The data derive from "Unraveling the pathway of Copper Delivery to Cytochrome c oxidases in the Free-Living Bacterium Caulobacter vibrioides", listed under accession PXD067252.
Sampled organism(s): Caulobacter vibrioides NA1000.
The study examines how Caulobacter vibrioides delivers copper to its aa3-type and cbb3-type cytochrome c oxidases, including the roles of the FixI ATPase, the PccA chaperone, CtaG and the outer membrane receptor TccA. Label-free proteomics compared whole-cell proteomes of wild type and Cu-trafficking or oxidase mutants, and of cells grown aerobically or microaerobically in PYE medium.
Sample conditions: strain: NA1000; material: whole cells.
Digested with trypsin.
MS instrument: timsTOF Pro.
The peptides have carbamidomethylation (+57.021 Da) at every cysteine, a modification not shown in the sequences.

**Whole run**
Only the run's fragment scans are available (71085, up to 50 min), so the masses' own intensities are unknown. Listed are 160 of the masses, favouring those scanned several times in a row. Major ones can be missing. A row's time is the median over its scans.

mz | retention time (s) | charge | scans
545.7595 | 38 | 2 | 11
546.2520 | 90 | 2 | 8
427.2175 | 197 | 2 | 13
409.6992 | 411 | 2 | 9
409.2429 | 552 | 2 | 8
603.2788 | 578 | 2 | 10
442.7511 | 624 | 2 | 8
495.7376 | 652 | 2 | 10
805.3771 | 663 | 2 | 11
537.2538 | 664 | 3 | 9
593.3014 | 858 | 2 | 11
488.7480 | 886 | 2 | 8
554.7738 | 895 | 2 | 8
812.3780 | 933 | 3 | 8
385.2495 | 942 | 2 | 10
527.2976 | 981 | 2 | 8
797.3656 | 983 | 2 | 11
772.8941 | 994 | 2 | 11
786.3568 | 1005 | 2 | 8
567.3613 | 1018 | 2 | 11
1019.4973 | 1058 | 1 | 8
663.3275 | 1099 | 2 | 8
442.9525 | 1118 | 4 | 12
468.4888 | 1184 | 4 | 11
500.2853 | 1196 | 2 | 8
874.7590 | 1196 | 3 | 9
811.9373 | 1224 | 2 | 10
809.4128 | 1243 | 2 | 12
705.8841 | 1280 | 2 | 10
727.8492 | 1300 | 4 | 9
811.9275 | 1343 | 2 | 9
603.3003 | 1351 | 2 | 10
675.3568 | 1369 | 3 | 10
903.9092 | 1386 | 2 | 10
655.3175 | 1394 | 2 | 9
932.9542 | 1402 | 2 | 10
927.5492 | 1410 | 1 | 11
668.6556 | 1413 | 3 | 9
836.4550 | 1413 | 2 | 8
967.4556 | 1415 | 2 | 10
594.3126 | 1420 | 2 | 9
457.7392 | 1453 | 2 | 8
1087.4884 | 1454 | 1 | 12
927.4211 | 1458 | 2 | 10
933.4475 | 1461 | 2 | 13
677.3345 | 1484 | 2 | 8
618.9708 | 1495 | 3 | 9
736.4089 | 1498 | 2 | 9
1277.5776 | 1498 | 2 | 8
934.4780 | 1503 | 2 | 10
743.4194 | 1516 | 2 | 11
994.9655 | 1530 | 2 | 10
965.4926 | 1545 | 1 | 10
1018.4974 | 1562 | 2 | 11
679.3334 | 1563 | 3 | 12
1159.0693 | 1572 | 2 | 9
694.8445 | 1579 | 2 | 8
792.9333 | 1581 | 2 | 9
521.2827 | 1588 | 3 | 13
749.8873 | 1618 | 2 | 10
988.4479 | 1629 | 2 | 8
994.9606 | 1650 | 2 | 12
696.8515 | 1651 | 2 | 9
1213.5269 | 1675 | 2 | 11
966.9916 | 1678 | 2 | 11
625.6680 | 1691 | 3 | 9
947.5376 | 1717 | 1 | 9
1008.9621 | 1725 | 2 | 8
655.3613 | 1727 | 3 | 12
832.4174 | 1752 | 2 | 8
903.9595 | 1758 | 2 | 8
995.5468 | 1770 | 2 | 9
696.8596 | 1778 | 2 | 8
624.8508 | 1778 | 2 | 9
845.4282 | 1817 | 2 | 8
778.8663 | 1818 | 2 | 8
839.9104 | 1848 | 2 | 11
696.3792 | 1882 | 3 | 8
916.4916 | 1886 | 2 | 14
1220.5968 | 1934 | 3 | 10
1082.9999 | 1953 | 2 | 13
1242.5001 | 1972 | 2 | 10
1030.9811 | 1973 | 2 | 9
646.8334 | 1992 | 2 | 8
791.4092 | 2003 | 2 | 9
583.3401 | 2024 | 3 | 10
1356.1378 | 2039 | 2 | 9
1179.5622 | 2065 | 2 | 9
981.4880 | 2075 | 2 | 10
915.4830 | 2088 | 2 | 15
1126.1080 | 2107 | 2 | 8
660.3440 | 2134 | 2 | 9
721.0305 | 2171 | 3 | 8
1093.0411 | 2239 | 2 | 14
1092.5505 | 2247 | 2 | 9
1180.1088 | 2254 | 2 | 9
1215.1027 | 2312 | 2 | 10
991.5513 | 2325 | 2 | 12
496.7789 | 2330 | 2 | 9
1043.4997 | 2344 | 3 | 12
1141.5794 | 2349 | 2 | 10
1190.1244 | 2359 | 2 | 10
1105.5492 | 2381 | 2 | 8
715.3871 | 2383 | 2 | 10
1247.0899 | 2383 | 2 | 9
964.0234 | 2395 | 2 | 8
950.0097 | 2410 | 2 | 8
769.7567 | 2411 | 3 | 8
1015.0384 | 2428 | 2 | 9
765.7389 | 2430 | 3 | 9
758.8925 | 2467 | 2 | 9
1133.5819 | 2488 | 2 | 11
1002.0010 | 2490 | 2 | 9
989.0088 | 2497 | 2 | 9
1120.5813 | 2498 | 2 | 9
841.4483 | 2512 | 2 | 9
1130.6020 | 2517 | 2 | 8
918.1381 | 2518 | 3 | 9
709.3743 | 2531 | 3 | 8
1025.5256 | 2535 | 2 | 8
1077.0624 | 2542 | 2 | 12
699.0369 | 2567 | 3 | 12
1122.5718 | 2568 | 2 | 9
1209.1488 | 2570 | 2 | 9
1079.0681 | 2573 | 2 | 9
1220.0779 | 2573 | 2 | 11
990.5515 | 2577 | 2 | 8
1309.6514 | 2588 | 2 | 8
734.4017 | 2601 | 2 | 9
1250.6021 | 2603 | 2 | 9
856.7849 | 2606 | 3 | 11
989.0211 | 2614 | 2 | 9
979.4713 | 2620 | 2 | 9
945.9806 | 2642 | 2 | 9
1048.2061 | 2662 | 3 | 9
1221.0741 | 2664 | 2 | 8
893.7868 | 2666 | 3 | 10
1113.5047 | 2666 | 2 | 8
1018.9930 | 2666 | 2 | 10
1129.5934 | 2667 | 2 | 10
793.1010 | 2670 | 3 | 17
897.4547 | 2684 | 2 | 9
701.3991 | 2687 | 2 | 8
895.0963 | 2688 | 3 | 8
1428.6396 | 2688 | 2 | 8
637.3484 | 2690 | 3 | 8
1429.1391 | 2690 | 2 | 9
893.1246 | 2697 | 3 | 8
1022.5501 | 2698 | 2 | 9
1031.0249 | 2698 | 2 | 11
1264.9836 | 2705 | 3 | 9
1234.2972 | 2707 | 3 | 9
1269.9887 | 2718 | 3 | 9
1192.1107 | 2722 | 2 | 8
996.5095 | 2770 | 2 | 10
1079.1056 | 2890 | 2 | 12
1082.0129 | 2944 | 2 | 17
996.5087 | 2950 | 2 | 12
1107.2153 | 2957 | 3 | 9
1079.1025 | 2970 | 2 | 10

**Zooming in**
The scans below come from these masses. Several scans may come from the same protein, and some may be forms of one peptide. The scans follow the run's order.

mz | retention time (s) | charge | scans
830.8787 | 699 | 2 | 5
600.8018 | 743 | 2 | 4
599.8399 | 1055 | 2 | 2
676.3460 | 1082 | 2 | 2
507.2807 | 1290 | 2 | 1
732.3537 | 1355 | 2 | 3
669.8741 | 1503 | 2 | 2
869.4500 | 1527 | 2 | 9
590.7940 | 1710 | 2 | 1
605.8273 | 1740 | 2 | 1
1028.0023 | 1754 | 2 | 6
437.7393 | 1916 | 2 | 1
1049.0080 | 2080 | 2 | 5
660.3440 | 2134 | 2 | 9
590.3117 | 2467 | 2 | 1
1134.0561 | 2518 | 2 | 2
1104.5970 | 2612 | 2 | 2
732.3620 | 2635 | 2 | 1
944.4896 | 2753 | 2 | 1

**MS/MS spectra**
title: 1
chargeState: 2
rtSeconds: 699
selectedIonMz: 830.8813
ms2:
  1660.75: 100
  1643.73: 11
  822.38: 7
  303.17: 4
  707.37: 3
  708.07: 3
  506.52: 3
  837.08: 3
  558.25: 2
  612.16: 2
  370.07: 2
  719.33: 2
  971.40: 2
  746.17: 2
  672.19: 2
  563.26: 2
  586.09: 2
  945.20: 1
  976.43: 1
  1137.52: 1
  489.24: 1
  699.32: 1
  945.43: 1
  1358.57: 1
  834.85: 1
Sequence: QAEAERQETEADQR, probability 90%
Source protein: HerA helicase-related ATPase (CCNA_00088, A0A0H3C2P9)
Interpreted peaks: 489.24 -> y4; 719.33 -> y6; 976.43 -> y8; 1358.57 -> b12; 558.25 -> y9-17(2+); 822.38 -> precursor-17(2+); 1660.75 -> precursor

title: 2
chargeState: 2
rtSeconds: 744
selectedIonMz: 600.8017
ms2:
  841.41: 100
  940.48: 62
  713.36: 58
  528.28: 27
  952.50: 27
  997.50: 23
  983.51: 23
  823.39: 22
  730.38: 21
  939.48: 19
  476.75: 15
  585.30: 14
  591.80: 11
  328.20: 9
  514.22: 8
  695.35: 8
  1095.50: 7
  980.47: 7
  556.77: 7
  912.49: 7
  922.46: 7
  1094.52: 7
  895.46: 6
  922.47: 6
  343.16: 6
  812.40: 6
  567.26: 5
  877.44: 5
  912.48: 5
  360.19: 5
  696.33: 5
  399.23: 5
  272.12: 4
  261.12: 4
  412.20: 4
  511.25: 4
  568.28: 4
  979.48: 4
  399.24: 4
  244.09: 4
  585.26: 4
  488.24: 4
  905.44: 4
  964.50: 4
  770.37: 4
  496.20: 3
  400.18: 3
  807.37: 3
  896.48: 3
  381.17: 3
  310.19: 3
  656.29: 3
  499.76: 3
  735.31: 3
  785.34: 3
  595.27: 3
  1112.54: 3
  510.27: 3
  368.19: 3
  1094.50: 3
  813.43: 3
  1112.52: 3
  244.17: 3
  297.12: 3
Sequence: KAQAEGQQVGNA, probability 99%
Source protein: Protein-export protein SecB (secB, B8GW20)
Interpreted peaks: 261.12 -> y3; 360.19 -> y4; 488.24 -> y5; 328.20 -> b3; 399.24 -> b4; 528.28 -> b5; 585.30 -> b6; 713.36 -> b7; 841.41 -> b8; 940.48 -> b9; 997.50 -> b10; 244.09 -> y3-17; 343.16 -> y4-17; 785.34 -> y8-17; 310.19 -> b3-18; 510.27 -> b5-18; 511.25 -> b5-17; 568.28 -> b6-17; 695.35 -> b7-18; 696.33 -> b7-17; 412.20 -> b8-18(2+); 922.47 -> b9-18; 979.48 -> b10-18; 980.47 -> b10-17; 1094.52 -> b11-17; 912.49 -> a9; 591.80 -> precursor-18(2+); 400.18 -> internal-AQAE

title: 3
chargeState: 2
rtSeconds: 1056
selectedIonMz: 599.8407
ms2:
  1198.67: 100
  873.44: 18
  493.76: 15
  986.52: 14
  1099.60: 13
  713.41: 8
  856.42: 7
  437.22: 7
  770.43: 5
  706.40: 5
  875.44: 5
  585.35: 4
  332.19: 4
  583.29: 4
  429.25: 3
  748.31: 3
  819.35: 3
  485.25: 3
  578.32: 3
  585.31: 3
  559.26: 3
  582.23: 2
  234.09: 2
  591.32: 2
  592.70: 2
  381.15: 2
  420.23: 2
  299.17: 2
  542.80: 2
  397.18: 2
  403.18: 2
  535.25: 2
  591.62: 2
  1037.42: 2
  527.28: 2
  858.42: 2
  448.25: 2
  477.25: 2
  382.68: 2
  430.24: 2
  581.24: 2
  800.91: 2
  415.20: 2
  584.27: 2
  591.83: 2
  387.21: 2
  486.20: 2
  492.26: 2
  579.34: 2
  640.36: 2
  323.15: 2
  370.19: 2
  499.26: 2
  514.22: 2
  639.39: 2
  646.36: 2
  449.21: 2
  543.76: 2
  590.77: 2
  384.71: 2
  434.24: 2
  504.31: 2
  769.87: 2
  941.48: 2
Sequence: VLICQRPQGK, probability 99%
Source protein: 8-oxo-dGTP diphosphatase (CCNA_00876, A0A0H3C810)
Interpreted peaks: 332.19 -> y3; 429.25 -> y4; 585.35 -> y5; 713.41 -> y6; 873.44 -> y7; 437.22 -> y7(2+); 986.52 -> y8; 493.76 -> y8(2+); 1099.60 -> y9; 770.43 -> b6; 434.24 -> b7(2+); 856.42 -> y7-17; 485.25 -> y8-17(2+); 591.32 -> precursor-17(2+); 1198.67 -> precursor; 387.21 -> internal-LIC

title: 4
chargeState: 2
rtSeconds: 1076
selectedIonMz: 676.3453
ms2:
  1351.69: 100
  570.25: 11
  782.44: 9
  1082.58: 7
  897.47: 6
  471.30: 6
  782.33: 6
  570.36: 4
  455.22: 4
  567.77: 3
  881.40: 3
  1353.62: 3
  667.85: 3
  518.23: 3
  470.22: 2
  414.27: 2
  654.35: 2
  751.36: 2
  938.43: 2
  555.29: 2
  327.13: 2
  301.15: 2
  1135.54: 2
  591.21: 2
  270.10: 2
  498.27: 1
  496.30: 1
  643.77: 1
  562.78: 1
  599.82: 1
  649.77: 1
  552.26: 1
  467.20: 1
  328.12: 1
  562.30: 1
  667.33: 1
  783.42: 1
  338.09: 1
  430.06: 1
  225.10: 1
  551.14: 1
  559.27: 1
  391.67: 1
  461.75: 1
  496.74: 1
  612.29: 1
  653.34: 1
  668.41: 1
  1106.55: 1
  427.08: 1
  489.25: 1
Sequence: PGDDEVIATAHVK, probability 60%
Source protein: Uncharacterized protein (CCNA_00484, A0A0H3C3U6), if the peptide is right
Interpreted peaks: 1082.58 -> y10; 667.85 -> precursor-17(2+); 1351.69 -> precursor

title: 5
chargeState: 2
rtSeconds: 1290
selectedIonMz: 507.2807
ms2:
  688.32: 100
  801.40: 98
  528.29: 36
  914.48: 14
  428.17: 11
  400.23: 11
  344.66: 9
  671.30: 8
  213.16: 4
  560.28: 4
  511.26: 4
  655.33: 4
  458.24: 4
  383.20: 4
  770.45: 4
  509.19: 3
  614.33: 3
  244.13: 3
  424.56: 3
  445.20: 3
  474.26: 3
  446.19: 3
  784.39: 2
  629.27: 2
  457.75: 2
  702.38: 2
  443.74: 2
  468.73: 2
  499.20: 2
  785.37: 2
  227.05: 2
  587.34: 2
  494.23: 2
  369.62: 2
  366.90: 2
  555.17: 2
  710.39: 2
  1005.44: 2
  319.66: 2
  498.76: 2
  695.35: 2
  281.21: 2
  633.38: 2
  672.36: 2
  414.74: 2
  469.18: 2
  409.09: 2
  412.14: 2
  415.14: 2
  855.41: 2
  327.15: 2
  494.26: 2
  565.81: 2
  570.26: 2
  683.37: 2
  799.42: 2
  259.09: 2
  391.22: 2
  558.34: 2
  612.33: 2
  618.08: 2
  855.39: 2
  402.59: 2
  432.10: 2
Relative to scan 3, the neutral mass is about 185.12 Da lighter. Shared peaks include scan 3's b6. Shifted by that mass, divided by the ion's charge: scan 3's y4 to 244.13 (y2 here), y5 to 400.23 (y3 here), y6 to 528.29 (y4 here), y7 to 688.32 (y5 here), y7(2+) to 344.66 (y5(2+) here).
Sequence: VLICQRPQ, probability 99%
Source protein: 8-oxo-dGTP diphosphatase (CCNA_00876, A0A0H3C810)
Interpreted peaks: 244.13 -> y2; 400.23 -> y3; 528.29 -> y4; 688.32 -> y5; 344.66 -> y5(2+); 801.40 -> y6; 914.48 -> y7; 457.75 -> y7(2+); 213.16 -> b2; 614.33 -> b5; 770.45 -> b6; 383.20 -> y3-17; 511.26 -> y4-17; 671.30 -> y5-17; 498.76 -> precursor-17(2+); 445.20 -> internal-CQR

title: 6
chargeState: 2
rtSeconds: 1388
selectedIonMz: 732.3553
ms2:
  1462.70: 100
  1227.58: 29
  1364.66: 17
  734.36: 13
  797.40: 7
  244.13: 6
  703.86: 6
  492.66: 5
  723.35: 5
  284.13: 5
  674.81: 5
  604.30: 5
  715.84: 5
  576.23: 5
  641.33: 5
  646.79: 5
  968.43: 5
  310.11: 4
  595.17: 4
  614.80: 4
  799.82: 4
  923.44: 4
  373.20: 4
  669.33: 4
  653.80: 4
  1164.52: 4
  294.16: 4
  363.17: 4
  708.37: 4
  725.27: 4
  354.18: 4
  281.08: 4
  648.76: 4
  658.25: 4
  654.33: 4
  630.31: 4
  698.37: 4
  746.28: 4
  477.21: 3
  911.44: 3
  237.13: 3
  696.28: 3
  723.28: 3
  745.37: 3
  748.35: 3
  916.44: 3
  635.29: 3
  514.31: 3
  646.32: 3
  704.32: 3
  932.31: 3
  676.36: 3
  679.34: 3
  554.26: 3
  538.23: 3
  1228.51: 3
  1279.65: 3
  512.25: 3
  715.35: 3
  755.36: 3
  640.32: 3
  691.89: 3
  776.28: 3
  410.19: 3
Sequence: VHGSMGVSVGTGGYR, probability 90%
Source protein: Uncharacterized protein (CCNA_00484, A0A0H3C3U6)
Interpreted peaks: 1227.58 -> y13; 237.13 -> b2; 911.44 -> b10; 363.17 -> b4-18; 723.35 -> precursor-18(2+)

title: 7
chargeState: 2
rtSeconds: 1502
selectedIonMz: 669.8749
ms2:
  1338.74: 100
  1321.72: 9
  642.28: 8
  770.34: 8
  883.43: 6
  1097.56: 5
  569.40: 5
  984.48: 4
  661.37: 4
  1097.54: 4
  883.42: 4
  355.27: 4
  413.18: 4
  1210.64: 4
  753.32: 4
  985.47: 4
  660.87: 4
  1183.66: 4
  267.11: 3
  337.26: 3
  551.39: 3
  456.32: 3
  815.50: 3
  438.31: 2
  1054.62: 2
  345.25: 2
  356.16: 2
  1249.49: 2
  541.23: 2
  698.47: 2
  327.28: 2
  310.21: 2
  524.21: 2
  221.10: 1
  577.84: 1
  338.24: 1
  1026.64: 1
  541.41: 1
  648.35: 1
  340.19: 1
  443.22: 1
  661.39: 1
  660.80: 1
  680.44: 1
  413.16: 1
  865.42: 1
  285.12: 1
Sequence: KLLTLQTQGAEH, probability 99%
Source protein: HerA helicase-related ATPase (CCNA_00088, A0A0H3C2P9)
Interpreted peaks: 285.12 -> y2; 356.16 -> y3; 413.18 -> y4; 541.23 -> y5; 642.28 -> y6; 770.34 -> y7; 883.42 -> y8; 984.48 -> y9; 1097.56 -> y10; 1210.64 -> y11; 355.27 -> b3; 456.32 -> b4; 569.40 -> b5; 1054.62 -> b10; 1183.66 -> b11; 267.11 -> y2-18; 524.21 -> y5-17; 753.32 -> y7-17; 865.42 -> y8-18; 337.26 -> b3-18; 338.24 -> b3-17; 438.31 -> b4-18; 551.39 -> b5-18; 680.44 -> b6-17; 327.28 -> a3; 660.87 -> precursor-18(2+); 661.37 -> precursor-17(2+); 1338.74 -> precursor

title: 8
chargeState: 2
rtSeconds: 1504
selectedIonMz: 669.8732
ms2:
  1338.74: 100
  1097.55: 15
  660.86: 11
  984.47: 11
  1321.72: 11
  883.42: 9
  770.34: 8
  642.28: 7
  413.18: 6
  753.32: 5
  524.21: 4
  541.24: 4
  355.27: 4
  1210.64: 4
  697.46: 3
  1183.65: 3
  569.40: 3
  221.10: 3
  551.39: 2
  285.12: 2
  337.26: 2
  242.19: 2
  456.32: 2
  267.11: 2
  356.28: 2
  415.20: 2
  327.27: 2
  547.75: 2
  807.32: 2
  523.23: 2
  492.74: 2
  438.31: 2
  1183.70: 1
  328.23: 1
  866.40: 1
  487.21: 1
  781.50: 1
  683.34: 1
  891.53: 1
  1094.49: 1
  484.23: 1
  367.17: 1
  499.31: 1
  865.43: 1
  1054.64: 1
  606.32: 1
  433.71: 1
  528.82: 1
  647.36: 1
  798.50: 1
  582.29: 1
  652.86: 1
Same precursor as scan 7 and at about the same time. Shared peaks include scan 7's y4, y5, y6, y7, y8, y9, y10 and y11.
Sequence: KLLTLQTQGAEH, probability 99%
Source protein: HerA helicase-related ATPase (CCNA_00088, A0A0H3C2P9)
Interpreted peaks: 285.12 -> y2; 413.18 -> y4; 541.24 -> y5; 642.28 -> y6; 770.34 -> y7; 883.42 -> y8; 984.47 -> y9; 492.74 -> y9(2+); 1097.55 -> y10; 1210.64 -> y11; 242.19 -> b2; 355.27 -> b3; 456.32 -> b4; 569.40 -> b5; 697.46 -> b6; 798.50 -> b7; 1054.64 -> b10; 1183.65 -> b11; 267.11 -> y2-18; 523.23 -> y5-18; 524.21 -> y5-17; 753.32 -> y7-17; 865.43 -> y8-18; 866.40 -> y8-17; 433.71 -> y8-17(2+); 484.23 -> y9-17(2+); 337.26 -> b3-18; 438.31 -> b4-18; 551.39 -> b5-18; 327.27 -> a3; 660.86 -> precursor-18(2+); 1338.74 -> precursor; 415.20 -> internal-QTQG

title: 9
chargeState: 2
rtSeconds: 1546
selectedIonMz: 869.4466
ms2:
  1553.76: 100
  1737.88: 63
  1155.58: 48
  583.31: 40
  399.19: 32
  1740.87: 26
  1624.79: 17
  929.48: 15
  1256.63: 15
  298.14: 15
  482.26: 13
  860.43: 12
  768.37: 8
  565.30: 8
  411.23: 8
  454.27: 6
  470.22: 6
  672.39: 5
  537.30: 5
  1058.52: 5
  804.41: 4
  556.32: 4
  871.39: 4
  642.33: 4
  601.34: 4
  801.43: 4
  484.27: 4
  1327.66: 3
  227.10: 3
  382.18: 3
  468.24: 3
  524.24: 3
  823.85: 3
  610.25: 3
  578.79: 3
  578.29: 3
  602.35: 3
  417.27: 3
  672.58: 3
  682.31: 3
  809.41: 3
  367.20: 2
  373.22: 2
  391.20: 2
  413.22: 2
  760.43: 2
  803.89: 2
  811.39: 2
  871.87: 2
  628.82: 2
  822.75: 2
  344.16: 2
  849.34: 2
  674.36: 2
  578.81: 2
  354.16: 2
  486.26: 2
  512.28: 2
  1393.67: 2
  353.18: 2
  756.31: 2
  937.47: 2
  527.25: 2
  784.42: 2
Sequence: IAPEATPEGAEAGQAGIR, probability 90%
Source protein: Protein-export protein SecB (secB, B8GW20)
Interpreted peaks: 601.34 -> y6; 672.39 -> y7; 801.43 -> y8; 929.48 -> y10; 1058.52 -> y11; 1155.58 -> y12; 578.29 -> y12(2+); 1256.63 -> y13; 628.82 -> y13(2+); 1327.66 -> y14; 1553.76 -> y16; 1624.79 -> y17; 411.23 -> b4; 482.26 -> b5; 583.31 -> b6; 809.41 -> b8; 937.47 -> b10; 1393.67 -> b15; 768.37 -> y16-18(2+); 803.89 -> y17-18(2+); 565.30 -> b6-18; 454.27 -> a5; 860.43 -> precursor-18(2+); 1737.88 -> precursor; 399.19 -> internal-PEAT; 578.79 -> y12(2+) 13C

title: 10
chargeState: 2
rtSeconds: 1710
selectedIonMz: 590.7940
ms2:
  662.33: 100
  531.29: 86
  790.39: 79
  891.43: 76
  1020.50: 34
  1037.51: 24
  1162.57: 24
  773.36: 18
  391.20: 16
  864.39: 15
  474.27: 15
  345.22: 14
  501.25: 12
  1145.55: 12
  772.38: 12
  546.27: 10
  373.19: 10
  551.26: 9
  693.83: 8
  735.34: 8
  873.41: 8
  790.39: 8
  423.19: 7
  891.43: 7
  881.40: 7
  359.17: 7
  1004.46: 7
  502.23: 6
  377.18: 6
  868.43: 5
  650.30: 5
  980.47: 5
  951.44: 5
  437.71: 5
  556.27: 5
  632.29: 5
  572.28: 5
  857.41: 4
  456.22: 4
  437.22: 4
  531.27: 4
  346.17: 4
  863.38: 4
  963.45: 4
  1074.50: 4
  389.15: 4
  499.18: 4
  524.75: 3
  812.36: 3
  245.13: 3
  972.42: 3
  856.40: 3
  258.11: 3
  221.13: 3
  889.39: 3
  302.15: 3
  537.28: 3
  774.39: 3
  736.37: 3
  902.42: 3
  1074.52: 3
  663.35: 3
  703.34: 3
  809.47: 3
Sequence: AAFTQMGEAVR, probability 99%
Source protein: Polyketide cyclase-dehydrase/lipid transport protein (CCNA_00493, A0A0H3C5J0)
Interpreted peaks: 345.22 -> y3; 474.27 -> y4; 531.29 -> y5; 662.33 -> y6; 790.39 -> y7; 891.43 -> y8; 391.20 -> b4; 650.30 -> b6; 772.38 -> y7-18; 773.36 -> y7-17; 437.22 -> y8-18(2+); 437.71 -> y8-17(2+); 1020.50 -> y9-18; 546.27 -> y10-18(2+); 373.19 -> b4-18; 501.25 -> b5-18; 502.23 -> b5-17; 632.29 -> b6-18; 889.39 -> b9-18; 258.11 -> internal-GEA; 359.17 -> internal-FTQ-18; 377.18 -> internal-FTQ; 389.15 -> internal-MGEA

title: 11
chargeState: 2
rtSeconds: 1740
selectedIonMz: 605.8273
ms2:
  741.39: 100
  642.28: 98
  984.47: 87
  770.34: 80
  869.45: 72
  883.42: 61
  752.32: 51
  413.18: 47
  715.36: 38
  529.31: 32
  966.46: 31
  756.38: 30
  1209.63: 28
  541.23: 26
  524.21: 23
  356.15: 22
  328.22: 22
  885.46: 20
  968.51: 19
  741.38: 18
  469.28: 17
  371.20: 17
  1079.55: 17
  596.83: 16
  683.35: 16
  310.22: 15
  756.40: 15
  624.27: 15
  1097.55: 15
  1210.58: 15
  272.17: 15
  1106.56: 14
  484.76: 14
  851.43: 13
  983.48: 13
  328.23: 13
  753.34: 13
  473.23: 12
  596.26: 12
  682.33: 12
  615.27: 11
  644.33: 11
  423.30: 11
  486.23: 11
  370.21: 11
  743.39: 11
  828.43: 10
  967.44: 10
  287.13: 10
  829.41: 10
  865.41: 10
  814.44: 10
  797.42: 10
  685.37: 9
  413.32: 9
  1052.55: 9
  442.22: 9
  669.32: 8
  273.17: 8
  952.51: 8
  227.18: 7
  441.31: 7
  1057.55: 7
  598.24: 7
Compared with scan 8, this peptide measures about 128.09 Da lighter. Shared peaks include that scan's y4, y5, y6, y7, y8, y9 and y10. Moved by the same mass: that scan's b3 to 227.18 (b2 here), b4 to 328.22 (b3 here), b5 to 441.31 (b4 here).
Sequence: LLTLQTQGAEH, probability 99%
Source protein: HerA helicase-related ATPase (CCNA_00088, A0A0H3C2P9)
Interpreted peaks: 356.15 -> y3; 413.18 -> y4; 541.23 -> y5; 642.28 -> y6; 770.34 -> y7; 883.42 -> y8; 442.22 -> y8(2+); 984.47 -> y9; 1097.55 -> y10; 227.18 -> b2; 328.22 -> b3; 441.31 -> b4; 524.21 -> y5-17; 624.27 -> y6-18; 752.32 -> y7-18; 865.41 -> y8-18; 966.46 -> y9-18; 967.44 -> y9-17; 1079.55 -> y10-18; 310.22 -> b3-18; 423.30 -> b4-18; 596.83 -> precursor-18(2+)

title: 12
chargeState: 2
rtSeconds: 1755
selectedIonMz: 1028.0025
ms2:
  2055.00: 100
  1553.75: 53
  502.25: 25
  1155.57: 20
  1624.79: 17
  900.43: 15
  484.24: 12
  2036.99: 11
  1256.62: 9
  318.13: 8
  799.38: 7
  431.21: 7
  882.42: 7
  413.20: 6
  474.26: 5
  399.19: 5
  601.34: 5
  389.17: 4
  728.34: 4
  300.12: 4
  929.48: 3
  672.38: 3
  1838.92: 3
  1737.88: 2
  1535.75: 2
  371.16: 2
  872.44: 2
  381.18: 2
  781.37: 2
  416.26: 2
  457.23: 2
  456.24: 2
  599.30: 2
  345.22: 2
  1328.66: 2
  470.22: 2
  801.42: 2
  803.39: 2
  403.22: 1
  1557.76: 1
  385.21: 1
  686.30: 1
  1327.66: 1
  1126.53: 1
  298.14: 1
Against scan 9, this peptide measures about 317.11 Da heavier. The peaks in common include scan 9's y7, y8, y10, y12, y13, y14, y16 and y17. Shifted by that mass: scan 9's b4 to 728.34 (b7 here), b5 to 799.38 (b8 here), b6 to 900.43 (b9 here), b8 to 1126.53 (b11 here).
Sequence: TDTIAPEATPEGAEAGQAGIR, probability 99%
Source protein: Protein-export protein SecB (secB, B8GW20)
Interpreted peaks: 345.22 -> y3; 416.26 -> y4; 601.34 -> y6; 672.38 -> y7; 801.42 -> y8; 929.48 -> y10; 1155.57 -> y12; 1256.62 -> y13; 1327.66 -> y14; 1553.75 -> y16; 1624.79 -> y17; 1737.88 -> y18; 1838.92 -> y19; 318.13 -> b3; 431.21 -> b4; 502.25 -> b5; 599.30 -> b6; 728.34 -> b7; 799.38 -> b8; 900.43 -> b9; 1126.53 -> b11; 456.24 -> y10-18(2+); 1535.75 -> y16-18; 300.12 -> b3-18; 413.20 -> b4-18; 484.24 -> b5-18; 781.37 -> b8-18; 882.42 -> b9-18; 403.22 -> a4; 474.26 -> a5; 872.44 -> a9; 2055.00 -> precursor; 298.14 -> internal-APE; 399.19 -> internal-PEAT; 1328.66 -> y14 13C

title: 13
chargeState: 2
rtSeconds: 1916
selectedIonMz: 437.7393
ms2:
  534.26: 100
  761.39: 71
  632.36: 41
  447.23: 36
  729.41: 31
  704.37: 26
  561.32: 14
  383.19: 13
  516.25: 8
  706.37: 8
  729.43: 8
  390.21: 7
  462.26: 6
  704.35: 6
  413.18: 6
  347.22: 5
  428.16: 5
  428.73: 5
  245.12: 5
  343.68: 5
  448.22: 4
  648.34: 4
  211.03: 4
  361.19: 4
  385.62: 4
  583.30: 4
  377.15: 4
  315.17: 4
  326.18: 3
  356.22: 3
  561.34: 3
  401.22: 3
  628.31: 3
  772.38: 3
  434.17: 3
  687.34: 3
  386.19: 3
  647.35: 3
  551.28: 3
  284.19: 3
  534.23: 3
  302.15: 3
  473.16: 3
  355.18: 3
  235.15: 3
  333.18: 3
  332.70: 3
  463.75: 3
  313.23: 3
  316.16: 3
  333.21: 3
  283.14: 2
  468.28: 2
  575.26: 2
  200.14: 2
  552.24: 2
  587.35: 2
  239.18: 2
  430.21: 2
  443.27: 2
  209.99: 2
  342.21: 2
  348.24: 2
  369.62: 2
Sequence: LGGLSGGASR, probability 99%
Source protein: HerA helicase-related ATPase (CCNA_00088, A0A0H3C2P9)
Interpreted peaks: 390.21 -> y4; 447.23 -> y5; 534.26 -> y6; 647.35 -> y7; 704.37 -> y8; 761.39 -> y9; 245.12 -> y2-17; 316.16 -> y3-17; 430.21 -> y5-17; 516.25 -> y6-18; 687.34 -> y8-17; 343.68 -> y8-18(2+); 200.14 -> a3; 428.73 -> precursor-18(2+); 315.17 -> internal-GGLS

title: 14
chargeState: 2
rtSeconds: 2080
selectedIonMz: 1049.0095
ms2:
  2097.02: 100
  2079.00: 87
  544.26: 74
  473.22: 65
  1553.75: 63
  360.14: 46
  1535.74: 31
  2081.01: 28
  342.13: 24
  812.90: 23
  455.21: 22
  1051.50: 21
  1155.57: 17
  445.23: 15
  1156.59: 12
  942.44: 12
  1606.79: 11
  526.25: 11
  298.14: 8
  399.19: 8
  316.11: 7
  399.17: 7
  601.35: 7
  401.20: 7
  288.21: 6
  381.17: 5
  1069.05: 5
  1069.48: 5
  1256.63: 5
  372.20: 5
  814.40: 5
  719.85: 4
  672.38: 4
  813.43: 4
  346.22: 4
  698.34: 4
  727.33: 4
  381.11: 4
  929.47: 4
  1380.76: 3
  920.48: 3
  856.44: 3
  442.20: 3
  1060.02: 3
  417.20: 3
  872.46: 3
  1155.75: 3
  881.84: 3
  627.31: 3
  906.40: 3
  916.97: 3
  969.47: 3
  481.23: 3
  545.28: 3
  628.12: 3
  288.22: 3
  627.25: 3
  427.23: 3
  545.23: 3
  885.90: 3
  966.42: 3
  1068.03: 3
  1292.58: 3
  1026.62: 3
Relative to scan 12, the neutral mass is about 42.01 Da heavier. Recurring here: that scan's y6, y7, y10, y12, y13 and y16. Moved by the same mass: scan 12's b3 to 360.14, b4 to 473.22, b5 to 544.26, b9 to 942.44.
Sequence: [Acetyl]-TDTIAPEATPEGAEAGQAGIR, probability 99%
Source protein: Protein-export protein SecB (secB, B8GW20)
Interpreted peaks: 288.21 -> y2; 601.35 -> y6; 672.38 -> y7; 872.46 -> y9; 929.47 -> y10; 1155.57 -> y12; 1256.63 -> y13; 1553.75 -> y16; 812.90 -> y17(2+); 360.14 -> b3; 473.22 -> b4; 544.26 -> b5; 942.44 -> b9; 719.85 -> y15-18(2+); 1535.74 -> y16-18; 1606.79 -> y17-18; 342.13 -> b3-18; 455.21 -> b4-18; 526.25 -> b5-18; 2097.02 -> precursor; 298.14 -> internal-APE; 399.19 -> internal-PEAT; 401.20 -> internal-DTIA

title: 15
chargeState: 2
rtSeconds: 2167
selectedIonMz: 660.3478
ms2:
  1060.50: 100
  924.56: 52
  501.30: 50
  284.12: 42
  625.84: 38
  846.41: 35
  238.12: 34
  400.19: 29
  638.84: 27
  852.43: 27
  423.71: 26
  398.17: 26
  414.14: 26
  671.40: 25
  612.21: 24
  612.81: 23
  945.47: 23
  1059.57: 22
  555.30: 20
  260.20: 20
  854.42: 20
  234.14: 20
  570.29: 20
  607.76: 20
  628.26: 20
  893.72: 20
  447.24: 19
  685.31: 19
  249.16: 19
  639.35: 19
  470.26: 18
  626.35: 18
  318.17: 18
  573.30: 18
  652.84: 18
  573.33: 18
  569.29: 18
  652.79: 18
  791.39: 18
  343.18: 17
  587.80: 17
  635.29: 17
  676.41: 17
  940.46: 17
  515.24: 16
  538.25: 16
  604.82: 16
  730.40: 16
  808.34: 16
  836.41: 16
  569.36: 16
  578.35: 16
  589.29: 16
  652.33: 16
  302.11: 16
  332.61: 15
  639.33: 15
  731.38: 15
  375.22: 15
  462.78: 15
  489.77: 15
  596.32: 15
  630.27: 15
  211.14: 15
Sequence: GRADGLFEVDLK, probability 90%
Source protein: Protein-export protein SecB (secB, B8GW20)
Interpreted peaks: 260.20 -> y2; 375.22 -> y3; 400.19 -> b4; 570.29 -> b6; 846.41 -> b8; 423.71 -> b8(2+); 945.47 -> b9; 1060.50 -> b10

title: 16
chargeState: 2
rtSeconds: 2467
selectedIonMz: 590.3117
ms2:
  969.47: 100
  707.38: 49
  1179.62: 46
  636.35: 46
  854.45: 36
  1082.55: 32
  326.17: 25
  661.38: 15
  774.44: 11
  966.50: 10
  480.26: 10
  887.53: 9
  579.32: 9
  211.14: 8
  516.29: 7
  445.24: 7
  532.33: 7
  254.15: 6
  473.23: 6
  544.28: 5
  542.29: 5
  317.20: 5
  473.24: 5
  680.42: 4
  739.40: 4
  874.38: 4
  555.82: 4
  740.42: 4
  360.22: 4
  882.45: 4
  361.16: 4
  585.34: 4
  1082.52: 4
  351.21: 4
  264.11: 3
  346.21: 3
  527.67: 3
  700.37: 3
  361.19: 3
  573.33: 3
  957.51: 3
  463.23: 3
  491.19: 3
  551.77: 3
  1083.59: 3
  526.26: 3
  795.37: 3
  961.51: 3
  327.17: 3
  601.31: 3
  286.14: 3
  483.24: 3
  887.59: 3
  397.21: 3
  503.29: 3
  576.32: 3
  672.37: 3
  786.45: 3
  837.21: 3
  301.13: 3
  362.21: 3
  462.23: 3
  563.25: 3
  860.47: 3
Sequence: PIDFAGVYAAR, probability 99%
Source protein: Protein-export protein SecB (secB, B8GW20)
Interpreted peaks: 317.20 -> y3; 480.26 -> y4; 579.32 -> y5; 636.35 -> y6; 707.38 -> y7; 854.45 -> y8; 969.47 -> y9; 1082.55 -> y10; 211.14 -> b2; 326.17 -> b3; 473.24 -> b4; 544.28 -> b5; 700.37 -> b7; 463.23 -> y4-17; 526.26 -> b5-18; 445.24 -> a4; 672.37 -> a7; 1179.62 -> precursor

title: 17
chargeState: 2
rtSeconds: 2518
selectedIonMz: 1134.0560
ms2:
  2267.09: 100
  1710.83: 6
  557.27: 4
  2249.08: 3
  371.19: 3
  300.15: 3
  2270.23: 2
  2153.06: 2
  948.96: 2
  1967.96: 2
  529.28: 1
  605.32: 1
Sequence: DLAAWPGVNSASVEHQWFRP, probability 60%
Source protein: Uncharacterized protein (CCNA_01093, A0A0H3C754), if the peptide is right
Interpreted peaks: 605.32 -> y4; 1710.83 -> y15; 948.96 -> y16(2+); 1967.96 -> y17; 300.15 -> b3; 371.19 -> b4; 557.27 -> b5; 529.28 -> a5; 2267.09 -> precursor

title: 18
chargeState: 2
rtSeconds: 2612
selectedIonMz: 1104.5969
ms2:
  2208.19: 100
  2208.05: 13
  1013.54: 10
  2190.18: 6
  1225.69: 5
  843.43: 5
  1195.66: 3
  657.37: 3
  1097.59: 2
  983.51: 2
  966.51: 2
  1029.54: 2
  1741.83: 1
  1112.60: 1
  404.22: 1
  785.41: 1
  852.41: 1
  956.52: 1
Sequence: PLSISENEILVGLGEGPVTQR, probability 90%
Source protein: HerA helicase-related ATPase (CCNA_00088, A0A0H3C2P9)
Interpreted peaks: 404.22 -> y3; 657.37 -> y6; 843.43 -> y8; 956.52 -> y9; 1013.54 -> y10; 1112.60 -> y11; 1225.69 -> y12; 983.51 -> b9; 1195.66 -> b11; 852.41 -> b8-18; 2208.19 -> precursor

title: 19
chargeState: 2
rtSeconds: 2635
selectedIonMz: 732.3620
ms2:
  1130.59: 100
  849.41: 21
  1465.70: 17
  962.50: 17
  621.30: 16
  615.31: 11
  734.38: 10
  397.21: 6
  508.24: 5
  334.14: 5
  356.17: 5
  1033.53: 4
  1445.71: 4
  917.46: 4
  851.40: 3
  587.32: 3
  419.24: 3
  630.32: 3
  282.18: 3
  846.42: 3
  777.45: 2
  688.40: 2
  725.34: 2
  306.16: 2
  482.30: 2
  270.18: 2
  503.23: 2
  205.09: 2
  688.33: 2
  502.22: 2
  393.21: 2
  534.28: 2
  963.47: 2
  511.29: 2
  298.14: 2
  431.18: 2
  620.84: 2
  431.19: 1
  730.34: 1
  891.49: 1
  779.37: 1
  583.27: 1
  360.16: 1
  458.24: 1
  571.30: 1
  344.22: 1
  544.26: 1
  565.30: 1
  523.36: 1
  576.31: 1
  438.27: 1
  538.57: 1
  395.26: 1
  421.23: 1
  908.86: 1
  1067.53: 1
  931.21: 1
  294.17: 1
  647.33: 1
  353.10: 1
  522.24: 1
Sequence: FGEPALDLSDIMR, probability 70% or FGEPALDLSDLMR, probability 30%
The I/L forms fit the peaks equally well.
Source protein: HerA helicase-related ATPase (CCNA_00088, A0A0H3C2P9)
Interpreted peaks for the first candidate: 306.16 -> y2; 419.24 -> y3; 534.28 -> y4; 621.30 -> y5; 734.38 -> y6; 849.41 -> y7; 962.50 -> y8; 1033.53 -> y9; 1130.59 -> y10; 630.32 -> y11(2+); 205.09 -> b2; 334.14 -> b3; 431.19 -> b4; 502.22 -> b5; 615.31 -> b6; 730.34 -> b7; 587.32 -> a6; 298.14 -> internal-EPA; 397.21 -> internal-PALD; 431.18 -> internal-DLSD

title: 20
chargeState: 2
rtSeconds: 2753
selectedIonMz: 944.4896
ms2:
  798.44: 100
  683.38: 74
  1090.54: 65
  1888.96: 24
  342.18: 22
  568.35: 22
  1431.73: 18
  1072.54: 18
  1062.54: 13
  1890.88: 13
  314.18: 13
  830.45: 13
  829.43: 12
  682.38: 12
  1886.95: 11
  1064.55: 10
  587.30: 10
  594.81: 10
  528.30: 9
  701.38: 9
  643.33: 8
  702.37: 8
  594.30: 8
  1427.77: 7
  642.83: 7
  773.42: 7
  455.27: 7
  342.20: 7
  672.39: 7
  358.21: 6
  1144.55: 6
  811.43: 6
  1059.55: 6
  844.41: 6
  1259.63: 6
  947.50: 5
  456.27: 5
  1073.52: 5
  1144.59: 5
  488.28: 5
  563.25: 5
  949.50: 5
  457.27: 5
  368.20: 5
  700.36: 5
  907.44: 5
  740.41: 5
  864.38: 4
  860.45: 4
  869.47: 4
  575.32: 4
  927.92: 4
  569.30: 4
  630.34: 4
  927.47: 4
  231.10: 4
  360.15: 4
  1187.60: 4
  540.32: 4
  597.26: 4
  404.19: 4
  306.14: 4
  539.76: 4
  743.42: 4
Sequence: LISDVTAEGGFPPFLIDP, probability 90%
Source protein: Protein-export protein SecB (secB, B8GW20)
Interpreted peaks: 231.10 -> y2; 457.27 -> y4; 701.38 -> y6; 798.44 -> y7; 1059.55 -> y10; 1259.63 -> y12; 528.30 -> b5; 829.43 -> b8; 1090.54 -> b11; 1187.60 -> b12; 1431.73 -> b14; 683.38 -> y6-18; 682.38 -> b7-18; 811.43 -> b8-18; 1072.54 -> b11-18; 1062.54 -> a11; 342.18 -> internal-FPP; 342.20 -> internal-LID; 568.35 -> internal-PPFLI

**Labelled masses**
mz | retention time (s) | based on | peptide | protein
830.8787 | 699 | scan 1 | QAEAERQETEADQR | HerA helicase-related ATPase (A0A0H3C2P9)
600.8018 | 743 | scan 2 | KAQAEGQQVGNA | secB
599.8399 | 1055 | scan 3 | VLICQRPQGK | 8-oxo-dGTP diphosphatase (A0A0H3C810)
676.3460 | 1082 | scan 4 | PGDDEVIATAHVK (uncertain) | Uncharacterized protein (A0A0H3C3U6), if the peptide is right
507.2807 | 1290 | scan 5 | VLICQRPQ | 8-oxo-dGTP diphosphatase (A0A0H3C810)
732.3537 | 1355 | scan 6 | VHGSMGVSVGTGGYR | Uncharacterized protein (A0A0H3C3U6)
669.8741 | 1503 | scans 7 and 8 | KLLTLQTQGAEH | HerA helicase-related ATPase (A0A0H3C2P9)
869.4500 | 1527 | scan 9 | IAPEATPEGAEAGQAGIR | secB
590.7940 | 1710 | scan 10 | AAFTQMGEAVR | Polyketide cyclase-dehydrase/lipid transport protein (A0A0H3C5J0)
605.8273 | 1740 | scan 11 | LLTLQTQGAEH | HerA helicase-related ATPase (A0A0H3C2P9)
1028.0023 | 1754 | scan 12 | TDTIAPEATPEGAEAGQAGIR | secB
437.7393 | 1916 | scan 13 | LGGLSGGASR | HerA helicase-related ATPase (A0A0H3C2P9)
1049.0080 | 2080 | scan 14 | [Acetyl]-TDTIAPEATPEGAEAGQAGIR | secB
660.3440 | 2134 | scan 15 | GRADGLFEVDLK | secB
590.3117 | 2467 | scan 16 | PIDFAGVYAAR | secB
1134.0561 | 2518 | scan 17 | DLAAWPGVNSASVEHQWFRP (uncertain) | Uncharacterized protein (A0A0H3C754), if the peptide is right
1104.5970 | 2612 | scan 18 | PLSISENEILVGLGEGPVTQR | HerA helicase-related ATPase (A0A0H3C2P9)
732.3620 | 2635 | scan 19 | FGEPALDLSDIMR (I or L uncertain) | HerA helicase-related ATPase (A0A0H3C2P9)
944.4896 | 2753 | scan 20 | LISDVTAEGGFPPFLIDP | secB

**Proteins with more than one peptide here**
- Scans 1, 7, 8, 11, 13, 18 and 19: 6 peptides of HerA helicase-related ATPase (CCNA_00088, A0A0H3C2P9). These scans cover residues 2-22, 189-200, 202-214, 434-447 and 501-510 of its 514 residues.
- Scans 2, 9, 12, 14, 15, 16 and 20: 6 peptides of Protein-export protein SecB (secB, B8GW20). These scans cover residues 2-22, 61-72 and 124-163 of its 163 residues.
- Scans 3 and 5: 2 peptides of 8-oxo-dGTP diphosphatase (CCNA_00876, A0A0H3C810). These scans cover residues 20-29 of its 134 residues.